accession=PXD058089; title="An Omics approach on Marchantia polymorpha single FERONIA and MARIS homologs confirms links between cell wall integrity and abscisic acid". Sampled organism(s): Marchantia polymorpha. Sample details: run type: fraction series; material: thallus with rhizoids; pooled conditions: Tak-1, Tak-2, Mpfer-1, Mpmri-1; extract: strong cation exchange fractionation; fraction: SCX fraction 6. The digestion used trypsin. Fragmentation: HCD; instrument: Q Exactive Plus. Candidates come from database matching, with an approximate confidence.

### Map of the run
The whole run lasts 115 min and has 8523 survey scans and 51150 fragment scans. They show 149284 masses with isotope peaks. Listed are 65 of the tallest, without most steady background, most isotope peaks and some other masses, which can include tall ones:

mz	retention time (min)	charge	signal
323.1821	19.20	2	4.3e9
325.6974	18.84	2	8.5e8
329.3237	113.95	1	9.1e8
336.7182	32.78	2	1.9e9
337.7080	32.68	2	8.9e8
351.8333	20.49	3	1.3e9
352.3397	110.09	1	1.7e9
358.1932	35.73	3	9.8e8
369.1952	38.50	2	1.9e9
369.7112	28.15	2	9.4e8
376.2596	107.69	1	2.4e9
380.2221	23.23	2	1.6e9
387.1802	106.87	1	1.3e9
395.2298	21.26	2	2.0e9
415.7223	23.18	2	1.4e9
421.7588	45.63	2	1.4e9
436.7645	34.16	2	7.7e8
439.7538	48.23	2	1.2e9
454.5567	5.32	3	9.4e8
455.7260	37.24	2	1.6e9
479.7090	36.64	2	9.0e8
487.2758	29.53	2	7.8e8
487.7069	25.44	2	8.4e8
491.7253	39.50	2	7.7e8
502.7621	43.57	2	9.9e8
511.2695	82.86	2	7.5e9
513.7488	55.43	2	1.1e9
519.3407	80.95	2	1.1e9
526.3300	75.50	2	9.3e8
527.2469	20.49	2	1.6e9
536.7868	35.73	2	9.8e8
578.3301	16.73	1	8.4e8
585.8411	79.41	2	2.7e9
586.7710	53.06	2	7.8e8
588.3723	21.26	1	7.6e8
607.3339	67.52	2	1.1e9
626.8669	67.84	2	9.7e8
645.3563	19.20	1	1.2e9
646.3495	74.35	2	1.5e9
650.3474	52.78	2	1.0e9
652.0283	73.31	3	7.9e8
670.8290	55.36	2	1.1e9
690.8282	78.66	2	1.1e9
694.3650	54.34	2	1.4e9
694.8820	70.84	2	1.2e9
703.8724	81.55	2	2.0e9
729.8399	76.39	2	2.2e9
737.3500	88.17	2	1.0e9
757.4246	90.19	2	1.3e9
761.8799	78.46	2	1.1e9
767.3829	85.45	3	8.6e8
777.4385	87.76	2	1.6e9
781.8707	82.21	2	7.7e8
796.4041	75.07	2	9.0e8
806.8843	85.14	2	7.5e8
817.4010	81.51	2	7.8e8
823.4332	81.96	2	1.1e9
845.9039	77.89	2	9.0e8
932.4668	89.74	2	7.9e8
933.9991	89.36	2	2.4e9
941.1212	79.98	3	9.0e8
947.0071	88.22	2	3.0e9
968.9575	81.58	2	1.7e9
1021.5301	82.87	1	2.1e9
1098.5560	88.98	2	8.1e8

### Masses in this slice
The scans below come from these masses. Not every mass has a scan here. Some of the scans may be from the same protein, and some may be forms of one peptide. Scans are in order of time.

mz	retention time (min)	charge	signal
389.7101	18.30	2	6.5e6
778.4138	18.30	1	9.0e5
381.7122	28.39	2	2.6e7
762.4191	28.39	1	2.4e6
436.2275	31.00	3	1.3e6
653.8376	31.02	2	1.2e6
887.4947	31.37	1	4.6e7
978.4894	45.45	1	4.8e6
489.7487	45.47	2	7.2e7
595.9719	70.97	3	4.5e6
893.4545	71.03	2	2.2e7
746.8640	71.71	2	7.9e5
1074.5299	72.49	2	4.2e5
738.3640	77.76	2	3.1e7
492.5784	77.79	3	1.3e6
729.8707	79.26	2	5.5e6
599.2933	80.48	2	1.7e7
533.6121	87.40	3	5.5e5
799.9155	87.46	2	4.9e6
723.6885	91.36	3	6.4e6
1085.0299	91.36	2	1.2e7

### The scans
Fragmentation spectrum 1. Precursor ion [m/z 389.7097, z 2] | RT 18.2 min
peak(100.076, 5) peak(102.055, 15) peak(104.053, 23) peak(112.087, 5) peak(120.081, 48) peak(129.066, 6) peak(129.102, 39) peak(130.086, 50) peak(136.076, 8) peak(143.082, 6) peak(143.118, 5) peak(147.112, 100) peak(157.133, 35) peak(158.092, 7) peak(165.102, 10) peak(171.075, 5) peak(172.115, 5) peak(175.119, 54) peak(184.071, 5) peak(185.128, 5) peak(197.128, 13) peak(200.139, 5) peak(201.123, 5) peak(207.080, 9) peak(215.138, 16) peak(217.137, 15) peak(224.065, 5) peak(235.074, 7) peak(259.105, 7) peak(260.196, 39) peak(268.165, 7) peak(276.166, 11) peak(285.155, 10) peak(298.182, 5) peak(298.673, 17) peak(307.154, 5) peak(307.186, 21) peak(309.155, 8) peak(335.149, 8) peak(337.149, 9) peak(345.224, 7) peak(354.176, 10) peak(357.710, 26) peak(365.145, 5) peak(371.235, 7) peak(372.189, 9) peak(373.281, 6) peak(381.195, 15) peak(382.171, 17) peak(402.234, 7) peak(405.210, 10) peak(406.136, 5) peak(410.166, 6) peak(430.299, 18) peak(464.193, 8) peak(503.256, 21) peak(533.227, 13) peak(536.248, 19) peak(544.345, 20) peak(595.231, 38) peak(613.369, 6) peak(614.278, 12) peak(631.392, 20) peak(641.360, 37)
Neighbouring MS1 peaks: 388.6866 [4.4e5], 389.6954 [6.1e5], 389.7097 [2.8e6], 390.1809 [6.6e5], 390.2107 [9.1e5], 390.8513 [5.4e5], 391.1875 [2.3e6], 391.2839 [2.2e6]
Peak annotations: y1 +K = 147.11, y2 +I = 260.20, y3 +L = 373.28, y4 +G = 430.30, y5 +N = 544.35, b2 +M(ox)S = 235.07, b4 +NG = 406.14, y1-H2O = 129.10, y1-NH3 = 130.09, y6-H2O = 613.37, y6-H2O++ = 307.19, b2-CH4SO = 171.08, a2 = 207.08, parent-CH4SO++ = 357.71, parent-NH3++ = 381.20, SNG internal = 259.11, NGL internal = 285.16, SNGL internal = 372.19, immonium M = 104.05
Top hit: M(ox)SNGLIK - very high, 99%
Source protein: Elongation factor G, chloroplastic (AXG93_4577s1040, A0A176W5Y1)

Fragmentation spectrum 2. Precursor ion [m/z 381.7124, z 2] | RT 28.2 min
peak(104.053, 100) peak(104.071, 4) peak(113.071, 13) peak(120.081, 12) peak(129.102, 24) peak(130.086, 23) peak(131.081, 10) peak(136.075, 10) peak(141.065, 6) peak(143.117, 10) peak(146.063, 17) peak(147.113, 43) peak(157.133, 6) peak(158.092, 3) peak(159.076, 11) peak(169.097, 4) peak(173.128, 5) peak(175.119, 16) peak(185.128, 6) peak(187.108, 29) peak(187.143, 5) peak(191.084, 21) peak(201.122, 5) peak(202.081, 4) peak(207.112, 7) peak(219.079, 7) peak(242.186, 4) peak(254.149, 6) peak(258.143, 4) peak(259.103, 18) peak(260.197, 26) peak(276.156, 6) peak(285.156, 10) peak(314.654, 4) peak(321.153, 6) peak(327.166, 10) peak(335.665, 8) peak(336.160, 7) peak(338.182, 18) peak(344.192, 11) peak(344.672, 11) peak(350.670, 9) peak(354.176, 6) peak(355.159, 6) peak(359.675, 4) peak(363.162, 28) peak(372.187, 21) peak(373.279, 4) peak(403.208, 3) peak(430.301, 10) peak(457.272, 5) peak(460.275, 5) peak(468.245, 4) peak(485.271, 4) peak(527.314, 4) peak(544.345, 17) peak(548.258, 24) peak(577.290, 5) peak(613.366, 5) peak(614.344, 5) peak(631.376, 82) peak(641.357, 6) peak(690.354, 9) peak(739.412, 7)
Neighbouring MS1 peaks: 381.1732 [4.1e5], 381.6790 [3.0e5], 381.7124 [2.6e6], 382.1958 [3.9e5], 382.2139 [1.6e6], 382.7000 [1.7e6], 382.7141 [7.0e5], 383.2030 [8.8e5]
Against scan 1, this peptide measures about 15.99 Da lighter. The peaks in common include scan 1's y1, y2, y3, y4 and y5. Moved by the same mass: scan 1's b2 to 219.08.
Peak annotations: y1 +K = 147.11, y2 +I = 260.20, y3 +L = 373.28, y4 +G = 430.30, y5 +N = 544.35, y6 +S = 631.38, b2 +MS = 219.08, y1-H2O = 129.10, y1-NH3 = 130.09, y2-H2O = 242.19, y5-NH3 = 527.31, y6-H2O = 613.37, y6-NH3 = 614.34, a2 = 191.08, SN internal = 202.08, SNG internal = 259.10, NGL internal = 285.16, SNGL internal = 372.19, immonium M = 104.05
Top hit: MSNGLIK - very high, 99%
Source protein: Elongation factor G, chloroplastic (AXG93_4577s1040, A0A176W5Y1)

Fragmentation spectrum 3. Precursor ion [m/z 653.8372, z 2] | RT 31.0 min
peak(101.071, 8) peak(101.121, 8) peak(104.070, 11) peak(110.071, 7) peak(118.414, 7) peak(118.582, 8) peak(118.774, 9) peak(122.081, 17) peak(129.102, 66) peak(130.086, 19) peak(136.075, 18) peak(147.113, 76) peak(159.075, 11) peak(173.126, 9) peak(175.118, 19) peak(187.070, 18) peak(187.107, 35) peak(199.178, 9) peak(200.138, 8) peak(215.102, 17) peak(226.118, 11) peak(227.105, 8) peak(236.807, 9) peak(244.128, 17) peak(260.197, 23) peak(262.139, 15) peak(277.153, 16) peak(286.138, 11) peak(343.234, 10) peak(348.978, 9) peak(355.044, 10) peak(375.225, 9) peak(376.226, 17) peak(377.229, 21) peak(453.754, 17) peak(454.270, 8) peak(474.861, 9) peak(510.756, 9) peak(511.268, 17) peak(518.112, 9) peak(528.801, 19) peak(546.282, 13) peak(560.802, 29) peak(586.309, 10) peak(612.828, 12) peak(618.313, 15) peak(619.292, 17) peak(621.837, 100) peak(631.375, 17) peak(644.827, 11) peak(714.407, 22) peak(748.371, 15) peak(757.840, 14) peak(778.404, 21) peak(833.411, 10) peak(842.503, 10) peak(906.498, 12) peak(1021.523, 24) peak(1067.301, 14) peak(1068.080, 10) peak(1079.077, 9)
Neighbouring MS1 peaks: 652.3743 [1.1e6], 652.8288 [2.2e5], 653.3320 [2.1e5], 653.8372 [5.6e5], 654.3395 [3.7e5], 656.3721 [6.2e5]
Relative to scan 2, the neutral mass is about 544.25 Da heavier. Shared peaks include scan 2's y1, y2 and y6.
Peak annotations: y1 +K = 147.11, y2 +I = 260.20, y6 = 631.38, y7 +M(ox) = 778.40, y8 +K = 906.50, y8++ = 453.75, y9 +D = 1021.52, y9++ = 511.27, y10++ +V = 560.80, y11++ +D = 618.31, b2 +AD = 187.07, b3 +V = 286.14, y1-H2O = 129.10, y1-NH3 = 130.09, y7-CH4SO = 714.41, y8-CH4SO = 842.50, y10-CH4SO++ = 528.80, a2 = 159.08, parent-CH4SO++ = 621.84, parent-H2O++ = 644.83
Top hit: ADVDKM(ox)SNGLIK - very high, 99%
Source protein: Elongation factor G, chloroplastic (AXG93_4577s1040, A0A176W5Y1)

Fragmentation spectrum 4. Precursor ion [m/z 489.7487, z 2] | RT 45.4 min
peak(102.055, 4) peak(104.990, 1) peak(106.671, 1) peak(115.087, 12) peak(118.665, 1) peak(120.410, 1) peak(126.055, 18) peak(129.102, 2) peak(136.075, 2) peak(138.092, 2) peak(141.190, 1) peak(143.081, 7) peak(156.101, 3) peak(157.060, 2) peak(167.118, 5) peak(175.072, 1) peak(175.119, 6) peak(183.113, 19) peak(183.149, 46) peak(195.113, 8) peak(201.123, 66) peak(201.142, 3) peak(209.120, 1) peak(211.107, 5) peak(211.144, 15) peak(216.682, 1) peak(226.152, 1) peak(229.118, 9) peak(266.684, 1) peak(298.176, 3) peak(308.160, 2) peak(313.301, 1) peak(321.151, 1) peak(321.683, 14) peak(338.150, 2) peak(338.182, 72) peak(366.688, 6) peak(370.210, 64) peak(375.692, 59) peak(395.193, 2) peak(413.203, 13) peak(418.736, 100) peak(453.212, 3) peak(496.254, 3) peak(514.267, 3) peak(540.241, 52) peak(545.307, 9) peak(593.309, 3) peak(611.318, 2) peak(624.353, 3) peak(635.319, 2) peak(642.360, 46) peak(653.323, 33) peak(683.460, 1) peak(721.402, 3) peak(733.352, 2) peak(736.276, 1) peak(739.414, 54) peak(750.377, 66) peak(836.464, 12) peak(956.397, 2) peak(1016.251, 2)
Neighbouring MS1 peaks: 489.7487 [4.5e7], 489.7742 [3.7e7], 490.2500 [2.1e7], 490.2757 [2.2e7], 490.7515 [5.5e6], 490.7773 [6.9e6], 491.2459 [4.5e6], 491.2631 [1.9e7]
Peak annotations: y1 +R = 175.12, y2 +Y = 338.18, y3 +D = 453.21, y4 +S = 540.24, y5 +L = 653.32, y6 +P = 750.38, y6++ = 375.69, b2 +EV = 229.12, y5-H2O = 635.32, y6-NH3 = 733.35, y6-H2O++ = 366.69, b2-H2O = 211.11, b3-H2O = 308.16, a1 = 102.06, a2 = 201.12, a3 = 298.18, PL-CO internal = 183.15, PL internal = 211.14, PLSD internal = 413.20, immonium Y = 136.08
Top hit: EVPLSDYR - very high, 99%
Source protein: Elongation factor G, chloroplastic (AXG93_4577s1040, A0A176W5Y1)
Likely co-fragmented peptide: AAPPPPFGPK, 2+, precursor 489.77. Ions: b2 = 143.08, y5 = 545.31, y6 = 642.36, y7 = 739.41, y8 = 836.46

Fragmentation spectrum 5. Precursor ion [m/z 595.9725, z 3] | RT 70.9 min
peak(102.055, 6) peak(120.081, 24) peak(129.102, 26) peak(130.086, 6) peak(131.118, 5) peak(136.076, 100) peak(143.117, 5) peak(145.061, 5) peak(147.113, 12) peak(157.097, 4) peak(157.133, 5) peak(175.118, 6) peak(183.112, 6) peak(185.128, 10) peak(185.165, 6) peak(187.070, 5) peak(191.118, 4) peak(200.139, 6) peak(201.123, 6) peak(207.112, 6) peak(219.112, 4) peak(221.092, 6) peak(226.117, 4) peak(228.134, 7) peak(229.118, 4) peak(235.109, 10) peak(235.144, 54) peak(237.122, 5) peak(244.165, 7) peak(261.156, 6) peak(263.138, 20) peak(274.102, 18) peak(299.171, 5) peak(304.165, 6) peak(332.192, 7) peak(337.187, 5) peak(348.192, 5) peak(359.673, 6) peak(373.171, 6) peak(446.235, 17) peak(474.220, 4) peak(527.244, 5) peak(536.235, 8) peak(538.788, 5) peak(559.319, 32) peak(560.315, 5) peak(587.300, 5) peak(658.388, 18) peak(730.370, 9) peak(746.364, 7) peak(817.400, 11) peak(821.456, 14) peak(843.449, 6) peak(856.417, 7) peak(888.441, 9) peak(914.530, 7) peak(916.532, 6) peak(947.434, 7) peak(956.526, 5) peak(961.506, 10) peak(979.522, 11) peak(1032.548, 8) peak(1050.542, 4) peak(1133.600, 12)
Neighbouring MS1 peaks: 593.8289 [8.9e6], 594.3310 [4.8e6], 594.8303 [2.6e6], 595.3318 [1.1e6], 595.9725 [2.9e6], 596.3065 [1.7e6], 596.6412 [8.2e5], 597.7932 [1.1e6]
Peak annotations: y1 +K = 147.11, y2 +N = 261.16, y3 +A = 332.19, y4 +N = 446.24, y5 +L = 559.32, y6 +V = 658.39, y7 +Y = 821.46, y9 +GT = 979.52, b2 +VY = 263.14, b5 +SGE = 536.24, y1-H2O = 129.10, y1-NH3 = 130.09, y9-H2O = 961.51, y10-H2O = 1032.55, y11-H2O = 1133.60, a2 = 235.14, SG internal = 145.06, VT-H2O internal = 183.11, GE internal = 187.07, LN-CO internal = 200.14, VT internal = 201.12, LN internal = 228.13, EV internal = 229.12, SGE internal = 274.10, LNA internal = 299.17, SGEV internal = 373.17, immonium E = 102.06, immonium Y = 136.08
Top hit: VYSGEVTAGTYVLNANK - very high, 99%
Source protein: Elongation factor G, chloroplastic (AXG93_4577s1040, A0A176W5Y1)
Likely co-fragmented peptide: GVFAADEDLVR, 2+, precursor 596.30. Ions: b2 = 157.10, y1 = 175.12, b3 = 304.17, y6 = 746.36, y7 = 817.40, y8 = 888.44

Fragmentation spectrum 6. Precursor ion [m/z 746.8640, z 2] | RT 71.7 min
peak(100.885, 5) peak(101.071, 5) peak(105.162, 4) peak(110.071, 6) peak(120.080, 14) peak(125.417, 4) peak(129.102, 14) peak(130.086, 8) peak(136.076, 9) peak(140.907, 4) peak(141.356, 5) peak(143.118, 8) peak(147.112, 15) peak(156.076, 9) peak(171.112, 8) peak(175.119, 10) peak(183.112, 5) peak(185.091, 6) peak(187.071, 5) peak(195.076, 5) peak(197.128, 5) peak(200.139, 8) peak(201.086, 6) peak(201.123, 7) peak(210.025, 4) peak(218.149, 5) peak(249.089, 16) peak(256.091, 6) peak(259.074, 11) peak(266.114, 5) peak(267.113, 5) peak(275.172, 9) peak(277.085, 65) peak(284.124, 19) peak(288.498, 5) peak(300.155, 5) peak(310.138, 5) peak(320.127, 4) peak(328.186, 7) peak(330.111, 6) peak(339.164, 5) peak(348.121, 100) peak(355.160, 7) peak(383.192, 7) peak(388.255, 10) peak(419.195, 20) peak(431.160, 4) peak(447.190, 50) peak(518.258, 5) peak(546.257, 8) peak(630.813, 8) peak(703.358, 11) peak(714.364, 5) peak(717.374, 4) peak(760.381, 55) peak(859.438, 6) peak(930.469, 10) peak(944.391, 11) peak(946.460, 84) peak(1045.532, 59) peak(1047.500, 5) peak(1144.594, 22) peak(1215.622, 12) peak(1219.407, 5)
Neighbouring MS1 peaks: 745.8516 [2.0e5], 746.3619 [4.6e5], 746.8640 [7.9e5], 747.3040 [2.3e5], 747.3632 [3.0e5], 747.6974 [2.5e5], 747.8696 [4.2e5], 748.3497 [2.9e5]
Peak annotations: y1 +K = 147.11, y2 +A = 218.15, y3 +G = 275.17, y4 +L = 388.26, y7 +GEE = 703.36, y8 +G = 760.38, y9 +W = 946.46, y10 +V = 1045.53, y11 +V = 1144.59, y12 +A = 1215.62, b2 +M(ox)E = 277.09, b3 +A = 348.12, b4 +V = 447.19, b5 +V = 546.26, y1-H2O = 129.10, y1-NH3 = 130.09, y2-H2O = 200.14, y2-NH3 = 201.12, b2-H2O = 259.07, b3-CH4SO = 284.12, b3-H2O = 330.11, b4-CH4SO = 383.19, a2 = 249.09, a3 = 320.13, a4 = 419.20, parent-CH4SO++ = 714.36, AV-CO internal = 143.12, AV internal = 171.11, GE internal = 187.07, EA internal = 201.09, EAV internal = 300.16
Top hit: M(ox)EAVVWGGEELGAK as its M+1 isotope - very high, 99%
Source protein: Elongation factor G, chloroplastic (AXG93_4577s1040, A0A176W5Y1)

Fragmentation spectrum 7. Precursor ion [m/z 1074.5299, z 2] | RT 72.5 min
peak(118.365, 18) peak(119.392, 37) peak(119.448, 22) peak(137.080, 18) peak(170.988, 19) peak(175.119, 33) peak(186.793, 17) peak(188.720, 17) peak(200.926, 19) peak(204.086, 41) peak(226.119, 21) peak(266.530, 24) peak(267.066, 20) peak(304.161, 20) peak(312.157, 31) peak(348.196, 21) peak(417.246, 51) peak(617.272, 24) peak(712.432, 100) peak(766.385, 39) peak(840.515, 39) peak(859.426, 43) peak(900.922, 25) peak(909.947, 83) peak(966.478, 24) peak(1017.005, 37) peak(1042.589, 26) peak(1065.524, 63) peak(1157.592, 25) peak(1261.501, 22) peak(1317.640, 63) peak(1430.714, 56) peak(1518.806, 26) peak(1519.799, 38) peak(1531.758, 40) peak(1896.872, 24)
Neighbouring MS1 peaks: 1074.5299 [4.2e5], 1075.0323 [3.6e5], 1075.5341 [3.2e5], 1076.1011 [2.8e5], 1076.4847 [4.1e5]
Peak annotations: y1 +R = 175.12, y2 +E = 304.16, y3 +L = 417.25, y6 +PVV = 712.43, y7 +K = 840.52, y9 +SD = 1042.59, y10 +D = 1157.59, y11 +C(cam) = 1317.64, y12 +L = 1430.71, y13 +T = 1531.76, y13++ = 766.39, y15++ +GE = 859.43, y16++ +T = 909.95, y17++ +I = 966.48, y18++ +T = 1017.01, b6 = 617.27, y16-H2O++ = 900.92, b3-H2O = 312.16, parent-H2O++ = 1065.52
Top hit: DTITGETLC(cam)DSDKPVVLER - very high, 99%
Source protein: Elongation factor G, chloroplastic (AXG93_4577s1040, A0A176W5Y1)

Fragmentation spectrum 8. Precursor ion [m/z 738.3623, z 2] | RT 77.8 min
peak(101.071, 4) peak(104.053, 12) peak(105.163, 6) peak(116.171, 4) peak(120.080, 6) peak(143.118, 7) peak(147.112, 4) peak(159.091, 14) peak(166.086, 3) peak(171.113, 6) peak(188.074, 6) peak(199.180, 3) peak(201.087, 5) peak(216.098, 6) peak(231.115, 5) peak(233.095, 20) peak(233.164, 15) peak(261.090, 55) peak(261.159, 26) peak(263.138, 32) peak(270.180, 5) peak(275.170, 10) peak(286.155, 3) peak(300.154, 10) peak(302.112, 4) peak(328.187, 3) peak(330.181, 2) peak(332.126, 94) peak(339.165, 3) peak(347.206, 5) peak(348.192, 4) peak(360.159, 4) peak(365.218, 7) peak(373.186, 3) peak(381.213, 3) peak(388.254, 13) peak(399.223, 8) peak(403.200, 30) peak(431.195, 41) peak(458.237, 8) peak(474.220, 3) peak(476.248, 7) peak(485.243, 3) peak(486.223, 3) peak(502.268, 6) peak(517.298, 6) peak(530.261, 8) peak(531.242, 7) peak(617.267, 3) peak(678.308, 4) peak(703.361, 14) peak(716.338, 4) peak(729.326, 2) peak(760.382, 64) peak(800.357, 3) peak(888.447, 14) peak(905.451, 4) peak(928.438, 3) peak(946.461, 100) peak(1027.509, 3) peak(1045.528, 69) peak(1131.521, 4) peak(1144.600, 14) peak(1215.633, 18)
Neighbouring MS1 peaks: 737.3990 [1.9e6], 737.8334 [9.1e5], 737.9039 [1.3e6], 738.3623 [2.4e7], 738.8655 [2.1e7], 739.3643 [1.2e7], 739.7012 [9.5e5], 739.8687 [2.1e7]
Peak annotations: y1 +K = 147.11, y3 +GA = 275.17, y4 +L = 388.25, y5 +E = 517.30, y7 +GE = 703.36, y8 +G = 760.38, y9 +W = 946.46, y10 +V = 1045.53, y11 +V = 1144.60, y12 +A = 1215.63, b2 +ME = 261.09, b3 +A = 332.13, b4 +V = 431.20, b5 +V = 530.26, b6 +W = 716.34, y10-H2O = 1027.51, a2 = 233.10, a4 = 403.20, a5 = 502.27, AV-CO internal = 143.12, AV internal = 171.11, EA internal = 201.09, AVV internal = 270.18, VW internal = 286.16, EAV internal = 300.15, EAVV internal = 399.22, immonium M = 104.05, immonium W = 159.09
Top hit: MEAVVWGGEELGAK - very high, 99%
Source protein: Elongation factor G, chloroplastic (AXG93_4577s1040, A0A176W5Y1)

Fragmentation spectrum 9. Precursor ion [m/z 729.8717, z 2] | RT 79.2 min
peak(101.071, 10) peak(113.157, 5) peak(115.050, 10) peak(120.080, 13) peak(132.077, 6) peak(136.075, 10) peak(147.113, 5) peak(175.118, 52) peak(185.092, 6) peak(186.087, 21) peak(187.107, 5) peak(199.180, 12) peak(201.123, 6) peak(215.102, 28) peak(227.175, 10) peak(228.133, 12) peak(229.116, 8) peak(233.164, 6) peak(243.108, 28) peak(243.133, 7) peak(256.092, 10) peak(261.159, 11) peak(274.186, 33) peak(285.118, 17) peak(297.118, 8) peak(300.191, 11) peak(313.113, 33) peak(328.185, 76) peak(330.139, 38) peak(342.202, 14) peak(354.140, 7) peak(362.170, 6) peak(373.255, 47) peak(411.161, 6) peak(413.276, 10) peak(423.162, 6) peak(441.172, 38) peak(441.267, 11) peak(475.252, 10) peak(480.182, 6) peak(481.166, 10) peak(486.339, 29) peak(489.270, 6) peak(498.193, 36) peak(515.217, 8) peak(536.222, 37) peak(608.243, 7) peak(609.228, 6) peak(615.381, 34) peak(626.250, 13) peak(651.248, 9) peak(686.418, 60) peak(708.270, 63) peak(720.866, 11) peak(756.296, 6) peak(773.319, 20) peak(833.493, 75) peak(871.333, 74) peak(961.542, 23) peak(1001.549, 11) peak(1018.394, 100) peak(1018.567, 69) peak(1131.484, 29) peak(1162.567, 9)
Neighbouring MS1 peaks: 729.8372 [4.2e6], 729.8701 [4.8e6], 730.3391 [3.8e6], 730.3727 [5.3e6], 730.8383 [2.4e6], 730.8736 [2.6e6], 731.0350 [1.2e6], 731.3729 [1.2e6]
Peak annotations: y1 +R = 175.12, y2 +V = 274.19, y3 +V = 373.26, y4 +I = 486.34, y5 +E = 615.38, y6 +A = 686.42, y7 +F = 833.49, y8 +Q = 961.54, y9 +G = 1018.57, b3 +(pyro)-QSG = 256.09, b4 +G = 313.11, b5 +Q = 441.17, b6 +G = 498.19, b7 +Q = 626.25, b8 +F = 773.32, b5-H2O = 423.16, b6-H2O = 480.18, b6-NH3 = 481.17, b7-H2O = 608.24, b7-NH3 = 609.23, b8-NH3 = 756.30, a4 = 285.12, parent-H2O++ = 720.87, GG internal = 115.05, GQ internal = 186.09, GGQ internal = 243.11, EI internal = 243.13, SGGQ internal = 330.14, EIV internal = 342.20, EIVV internal = 441.27, immonium Q = 101.07, immonium F = 120.08
Top hit: (pyro)-QSGGQGQFAEIVVR - very high, 99%
Source protein: Elongation factor G, chloroplastic (AXG93_4577s1040, A0A176W5Y1)

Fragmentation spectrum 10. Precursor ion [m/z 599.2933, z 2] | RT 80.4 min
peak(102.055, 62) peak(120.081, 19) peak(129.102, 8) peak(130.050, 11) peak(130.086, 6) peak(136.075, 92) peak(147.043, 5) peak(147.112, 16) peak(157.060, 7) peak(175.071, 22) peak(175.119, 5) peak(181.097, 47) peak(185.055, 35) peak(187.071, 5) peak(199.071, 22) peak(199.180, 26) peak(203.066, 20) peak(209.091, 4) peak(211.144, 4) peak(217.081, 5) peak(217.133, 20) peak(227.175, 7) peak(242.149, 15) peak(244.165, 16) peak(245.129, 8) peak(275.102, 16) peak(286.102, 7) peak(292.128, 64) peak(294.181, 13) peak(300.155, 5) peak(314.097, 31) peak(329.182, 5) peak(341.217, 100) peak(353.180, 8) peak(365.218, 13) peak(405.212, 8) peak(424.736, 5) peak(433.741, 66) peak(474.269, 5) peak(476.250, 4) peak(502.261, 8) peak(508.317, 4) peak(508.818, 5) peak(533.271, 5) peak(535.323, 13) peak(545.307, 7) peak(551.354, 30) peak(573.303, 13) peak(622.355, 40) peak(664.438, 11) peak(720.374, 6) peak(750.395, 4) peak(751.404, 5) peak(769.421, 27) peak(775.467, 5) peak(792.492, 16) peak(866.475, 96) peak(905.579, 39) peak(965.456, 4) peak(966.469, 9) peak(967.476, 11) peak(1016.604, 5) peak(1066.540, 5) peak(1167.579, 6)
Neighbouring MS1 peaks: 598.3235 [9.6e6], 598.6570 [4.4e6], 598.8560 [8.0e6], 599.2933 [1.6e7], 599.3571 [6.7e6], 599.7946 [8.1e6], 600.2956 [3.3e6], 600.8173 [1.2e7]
Peak annotations: y1 +K = 147.11, y2 +F = 294.18, y3 +A = 365.22, y5 +GL = 535.32, y6 +S = 622.36, y7 +F = 769.42, y8 +P = 866.48, y8++ = 433.74, b2 +DS = 203.07, y1-H2O = 129.10, y1-NH3 = 130.09, y7-H2O = 751.40, y8-H2O++ = 424.74, b2-H2O = 185.06, b3-H2O = 314.10, a2 = 175.07, GLA internal = 242.15, SGLA internal = 329.18, PFSGL internal = 502.26, PFSGLA internal = 573.30, immonium E = 102.06, immonium F = 120.08
Top hit: DSEPFSGLAFK - very high, 99%
Source protein: Elongation factor G, chloroplastic (AXG93_4577s1040, A0A176W5Y1)
Likely co-fragmented peptide: YQIQIPLPPK, 2+, precursor 598.86. Ions: y2 = 244.17, b2 = 292.13, y3 = 341.22, b3 = 405.21, b4 = 533.27, y5 = 551.35, y6 = 664.44, y7 = 792.49, y8 = 905.58

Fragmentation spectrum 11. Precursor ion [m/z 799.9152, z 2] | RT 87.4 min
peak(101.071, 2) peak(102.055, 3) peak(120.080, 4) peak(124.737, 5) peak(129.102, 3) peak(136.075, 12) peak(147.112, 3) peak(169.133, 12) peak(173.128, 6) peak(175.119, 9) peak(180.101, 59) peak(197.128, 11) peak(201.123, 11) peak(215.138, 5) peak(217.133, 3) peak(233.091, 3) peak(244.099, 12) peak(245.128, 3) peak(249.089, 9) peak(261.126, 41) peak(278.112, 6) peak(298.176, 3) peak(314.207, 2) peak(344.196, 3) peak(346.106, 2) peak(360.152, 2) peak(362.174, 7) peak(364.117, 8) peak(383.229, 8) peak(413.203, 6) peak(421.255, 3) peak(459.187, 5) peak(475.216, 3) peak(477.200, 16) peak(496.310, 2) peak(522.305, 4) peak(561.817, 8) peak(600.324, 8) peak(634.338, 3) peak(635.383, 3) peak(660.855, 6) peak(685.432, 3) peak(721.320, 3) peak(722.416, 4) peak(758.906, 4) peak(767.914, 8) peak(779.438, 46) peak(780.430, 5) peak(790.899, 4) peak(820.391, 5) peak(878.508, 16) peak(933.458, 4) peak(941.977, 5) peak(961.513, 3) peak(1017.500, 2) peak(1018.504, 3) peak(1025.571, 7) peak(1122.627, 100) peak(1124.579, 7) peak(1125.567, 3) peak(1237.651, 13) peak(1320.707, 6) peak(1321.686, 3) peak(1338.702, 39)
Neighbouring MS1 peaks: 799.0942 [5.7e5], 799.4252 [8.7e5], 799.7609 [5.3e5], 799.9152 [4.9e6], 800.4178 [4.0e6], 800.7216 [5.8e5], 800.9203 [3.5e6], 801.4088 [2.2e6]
Peak annotations: y1 +R = 175.12, y3 +FV = 421.26, y4 +T = 522.31, y5 +L = 635.38, y6 +S = 722.42, y7 +G = 779.44, y8 +V = 878.51, y9 +F = 1025.57, y10 +P = 1122.63, y10++ = 561.82, y11 +D = 1237.65, y12 +T = 1338.70, b2 +IM(ox) = 261.13, b3 +T = 362.17, b4 +D = 477.20, b6 +PF = 721.32, b7 +V = 820.39, y12-NH3 = 1321.69, y12-H2O++ = 660.86, b2-CH4SO = 197.13, b3-CH4SO = 298.18, b4-CH4SO = 413.20, b4-H2O = 459.19, parent-CH4SO++ = 767.91, SL-CO internal = 173.13, SL internal = 201.12, LT internal = 215.14, PF-CO internal = 217.13, PF internal = 245.13, M(ox)T internal = 249.09, PFV internal = 344.20, M(ox)TD-H2O internal = 346.11, DPF internal = 360.15, M(ox)TD internal = 364.12, immonium F = 120.08
Top hit: IM(ox)TDPFVGSLTFVR - very high, 99%
Source protein: Elongation factor G, chloroplastic (AXG93_4577s1040, A0A176W5Y1)

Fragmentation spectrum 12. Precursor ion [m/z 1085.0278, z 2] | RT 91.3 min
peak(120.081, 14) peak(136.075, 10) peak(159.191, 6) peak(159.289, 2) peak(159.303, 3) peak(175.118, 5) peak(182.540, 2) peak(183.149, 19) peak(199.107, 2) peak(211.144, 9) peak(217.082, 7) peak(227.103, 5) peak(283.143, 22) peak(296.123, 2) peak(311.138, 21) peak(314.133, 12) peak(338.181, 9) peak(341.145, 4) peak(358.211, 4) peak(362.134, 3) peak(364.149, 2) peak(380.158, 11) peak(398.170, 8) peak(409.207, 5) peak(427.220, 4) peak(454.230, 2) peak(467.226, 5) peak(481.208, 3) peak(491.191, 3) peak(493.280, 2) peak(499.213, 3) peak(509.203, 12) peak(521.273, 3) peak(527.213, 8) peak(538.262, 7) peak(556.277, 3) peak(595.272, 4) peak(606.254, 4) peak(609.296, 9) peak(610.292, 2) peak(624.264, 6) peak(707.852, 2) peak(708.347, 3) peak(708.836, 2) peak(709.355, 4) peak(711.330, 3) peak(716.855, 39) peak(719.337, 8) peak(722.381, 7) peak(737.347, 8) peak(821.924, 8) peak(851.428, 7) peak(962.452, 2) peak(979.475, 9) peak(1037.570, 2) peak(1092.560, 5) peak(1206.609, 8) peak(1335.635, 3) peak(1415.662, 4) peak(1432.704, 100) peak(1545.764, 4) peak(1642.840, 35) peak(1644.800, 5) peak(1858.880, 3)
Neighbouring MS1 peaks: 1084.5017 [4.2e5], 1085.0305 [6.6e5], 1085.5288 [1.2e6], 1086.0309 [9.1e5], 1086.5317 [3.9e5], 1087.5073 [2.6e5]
Peak annotations: y1 +R = 175.12, y2 +Y = 338.18, y3 +E = 467.23, y4 +A = 538.26, y5 +A = 609.30, y6 +L = 722.38, y7 +E = 851.43, y8 +Q = 979.48, y9 +L = 1092.56, y10 +N = 1206.61, y12 +PE = 1432.70, y12++ = 716.86, y14 +PI = 1642.84, y14++ = 821.92, b2 +FY = 311.14, b3 +S = 398.17, b4 +E = 527.21, b5 +P = 624.26, b6 +I = 737.35, y8-NH3 = 962.45, y12-NH3 = 1415.66, y12-H2O++ = 707.85, y12-NH3++ = 708.35, b3-H2O = 380.16, b4-H2O = 509.20, b5-H2O = 606.25, b6-H2O = 719.34, a2 = 283.14, a4 = 499.21, a6 = 709.36, PI-CO internal = 183.15, EP-CO internal = 199.11, PI internal = 211.14, SE internal = 217.08, EP internal = 227.10, SEP-H2O internal = 296.12, SEP internal = 314.13, PEN internal = 341.15, AEY internal = 364.15, SEPI internal = 427.22, IPEN internal = 454.23, PENLQE internal = 711.33, immonium F = 120.08, immonium Y = 136.08
Top hit: FYSEPIPENLQELAAEYR - very high, 99%
Source protein: Elongation factor G, chloroplastic (AXG93_4577s1040, A0A176W5Y1)

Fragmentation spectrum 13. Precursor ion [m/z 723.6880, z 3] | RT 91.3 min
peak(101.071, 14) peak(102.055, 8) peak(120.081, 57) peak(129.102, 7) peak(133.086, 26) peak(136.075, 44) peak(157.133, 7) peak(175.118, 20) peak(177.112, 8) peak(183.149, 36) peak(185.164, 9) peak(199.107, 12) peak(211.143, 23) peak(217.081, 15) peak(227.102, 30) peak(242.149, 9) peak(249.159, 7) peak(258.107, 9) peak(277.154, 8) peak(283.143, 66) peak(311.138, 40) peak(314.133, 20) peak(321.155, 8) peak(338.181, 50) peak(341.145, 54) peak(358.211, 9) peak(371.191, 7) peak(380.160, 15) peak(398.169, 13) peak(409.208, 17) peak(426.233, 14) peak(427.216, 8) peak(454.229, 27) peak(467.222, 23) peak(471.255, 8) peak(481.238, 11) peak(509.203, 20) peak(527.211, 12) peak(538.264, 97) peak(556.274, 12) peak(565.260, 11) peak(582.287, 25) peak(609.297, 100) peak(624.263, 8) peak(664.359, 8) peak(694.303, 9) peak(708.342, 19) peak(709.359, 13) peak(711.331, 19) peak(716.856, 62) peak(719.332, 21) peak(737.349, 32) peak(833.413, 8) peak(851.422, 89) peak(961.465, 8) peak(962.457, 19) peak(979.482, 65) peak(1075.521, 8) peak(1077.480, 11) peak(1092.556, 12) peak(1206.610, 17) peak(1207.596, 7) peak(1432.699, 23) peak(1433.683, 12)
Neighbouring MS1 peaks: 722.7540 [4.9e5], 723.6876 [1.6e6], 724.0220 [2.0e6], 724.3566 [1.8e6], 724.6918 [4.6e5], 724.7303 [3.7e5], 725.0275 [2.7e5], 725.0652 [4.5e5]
The same neutral mass as scan 12, at another charge and at about the same time. Shared peaks include scan 12's y4, y5, y7, y8, y9, y10, y12 and y12++.
Peak annotations: y1 +R = 175.12, y2 +Y = 338.18, y3 +E = 467.22, y4 +A = 538.26, y5 +A = 609.30, y7 +EL = 851.42, y8 +Q = 979.48, y9 +L = 1092.56, y10 +N = 1206.61, y12 +PE = 1432.70, y12++ = 716.86, b2 +FY = 311.14, b3 +S = 398.17, b4 +E = 527.21, b5 +P = 624.26, b6 +I = 737.35, b9 +PEN = 1077.48, y2-NH3 = 321.16, y7-H2O = 833.41, y8-H2O = 961.47, y8-NH3 = 962.46, y8-H2O++ = 481.24, y12-NH3++ = 708.34, b3-H2O = 380.16, b4-H2O = 509.20, b6-H2O = 719.33, a2 = 283.14, PI-CO internal = 183.15, EP-CO internal = 199.11, PI internal = 211.14, SE internal = 217.08, EP internal = 227.10, LQ internal = 242.15, QE internal = 258.11, SEP internal = 314.13, PEN internal = 341.15, LQE internal = 371.19, SEPI internal = 427.22, IPEN internal = 454.23, PENLQ internal = 582.29, PIPENL internal = 664.36, PENLQE internal = 711.33, immonium Q = 101.07, immonium E = 102.06, immonium F = 120.08, immonium Y = 136.08
Top hit: FYSEPIPENLQELAAEYR - very high, 99%
Source protein: Elongation factor G, chloroplastic (AXG93_4577s1040, A0A176W5Y1)

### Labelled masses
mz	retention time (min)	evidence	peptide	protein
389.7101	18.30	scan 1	M(ox)SNGLIK	Elongation factor G, chloroplastic (A0A176W5Y1)
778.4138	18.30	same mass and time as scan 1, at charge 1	M(ox)SNGLIK	Elongation factor G, chloroplastic (A0A176W5Y1)
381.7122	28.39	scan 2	MSNGLIK	Elongation factor G, chloroplastic (A0A176W5Y1)
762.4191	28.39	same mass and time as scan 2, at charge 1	MSNGLIK	Elongation factor G, chloroplastic (A0A176W5Y1)
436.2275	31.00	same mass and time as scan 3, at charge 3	ADVDKM(ox)SNGLIK	Elongation factor G, chloroplastic (A0A176W5Y1)
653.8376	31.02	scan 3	ADVDKM(ox)SNGLIK	Elongation factor G, chloroplastic (A0A176W5Y1)
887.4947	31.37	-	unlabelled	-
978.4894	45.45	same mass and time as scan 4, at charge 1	EVPLSDYR	Elongation factor G, chloroplastic (A0A176W5Y1)
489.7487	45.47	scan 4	EVPLSDYR	Elongation factor G, chloroplastic (A0A176W5Y1)
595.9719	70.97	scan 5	VYSGEVTAGTYVLNANK	Elongation factor G, chloroplastic (A0A176W5Y1)
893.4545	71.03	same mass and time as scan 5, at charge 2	VYSGEVTAGTYVLNANK	Elongation factor G, chloroplastic (A0A176W5Y1)
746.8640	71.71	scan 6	M(ox)EAVVWGGEELGAK as its M+1 isotope	Elongation factor G, chloroplastic (A0A176W5Y1)
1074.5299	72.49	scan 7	DTITGETLC(cam)DSDKPVVLER	Elongation factor G, chloroplastic (A0A176W5Y1)
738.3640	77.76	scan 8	MEAVVWGGEELGAK	Elongation factor G, chloroplastic (A0A176W5Y1)
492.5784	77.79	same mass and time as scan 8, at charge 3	MEAVVWGGEELGAK	Elongation factor G, chloroplastic (A0A176W5Y1)
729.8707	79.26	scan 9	(pyro)-QSGGQGQFAEIVVR	Elongation factor G, chloroplastic (A0A176W5Y1)
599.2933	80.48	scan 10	DSEPFSGLAFK	Elongation factor G, chloroplastic (A0A176W5Y1)
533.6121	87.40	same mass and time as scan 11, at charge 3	IM(ox)TDPFVGSLTFVR	Elongation factor G, chloroplastic (A0A176W5Y1)
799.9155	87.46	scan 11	IM(ox)TDPFVGSLTFVR	Elongation factor G, chloroplastic (A0A176W5Y1)
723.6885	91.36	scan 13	FYSEPIPENLQELAAEYR	Elongation factor G, chloroplastic (A0A176W5Y1)
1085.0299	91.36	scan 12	FYSEPIPENLQELAAEYR	Elongation factor G, chloroplastic (A0A176W5Y1)

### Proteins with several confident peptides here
- Scans 1, 2, 3, 4, 5, 6, 7, 8, 9, 10, 11, 12 and 13: 10 peptides of Elongation factor G, chloroplastic (AXG93_4577s1040, A0A176W5Y1). These scans cover residues 96-103, 273-304, 398-439, 475-493, 511-522 and 592-605 of its 790 residues.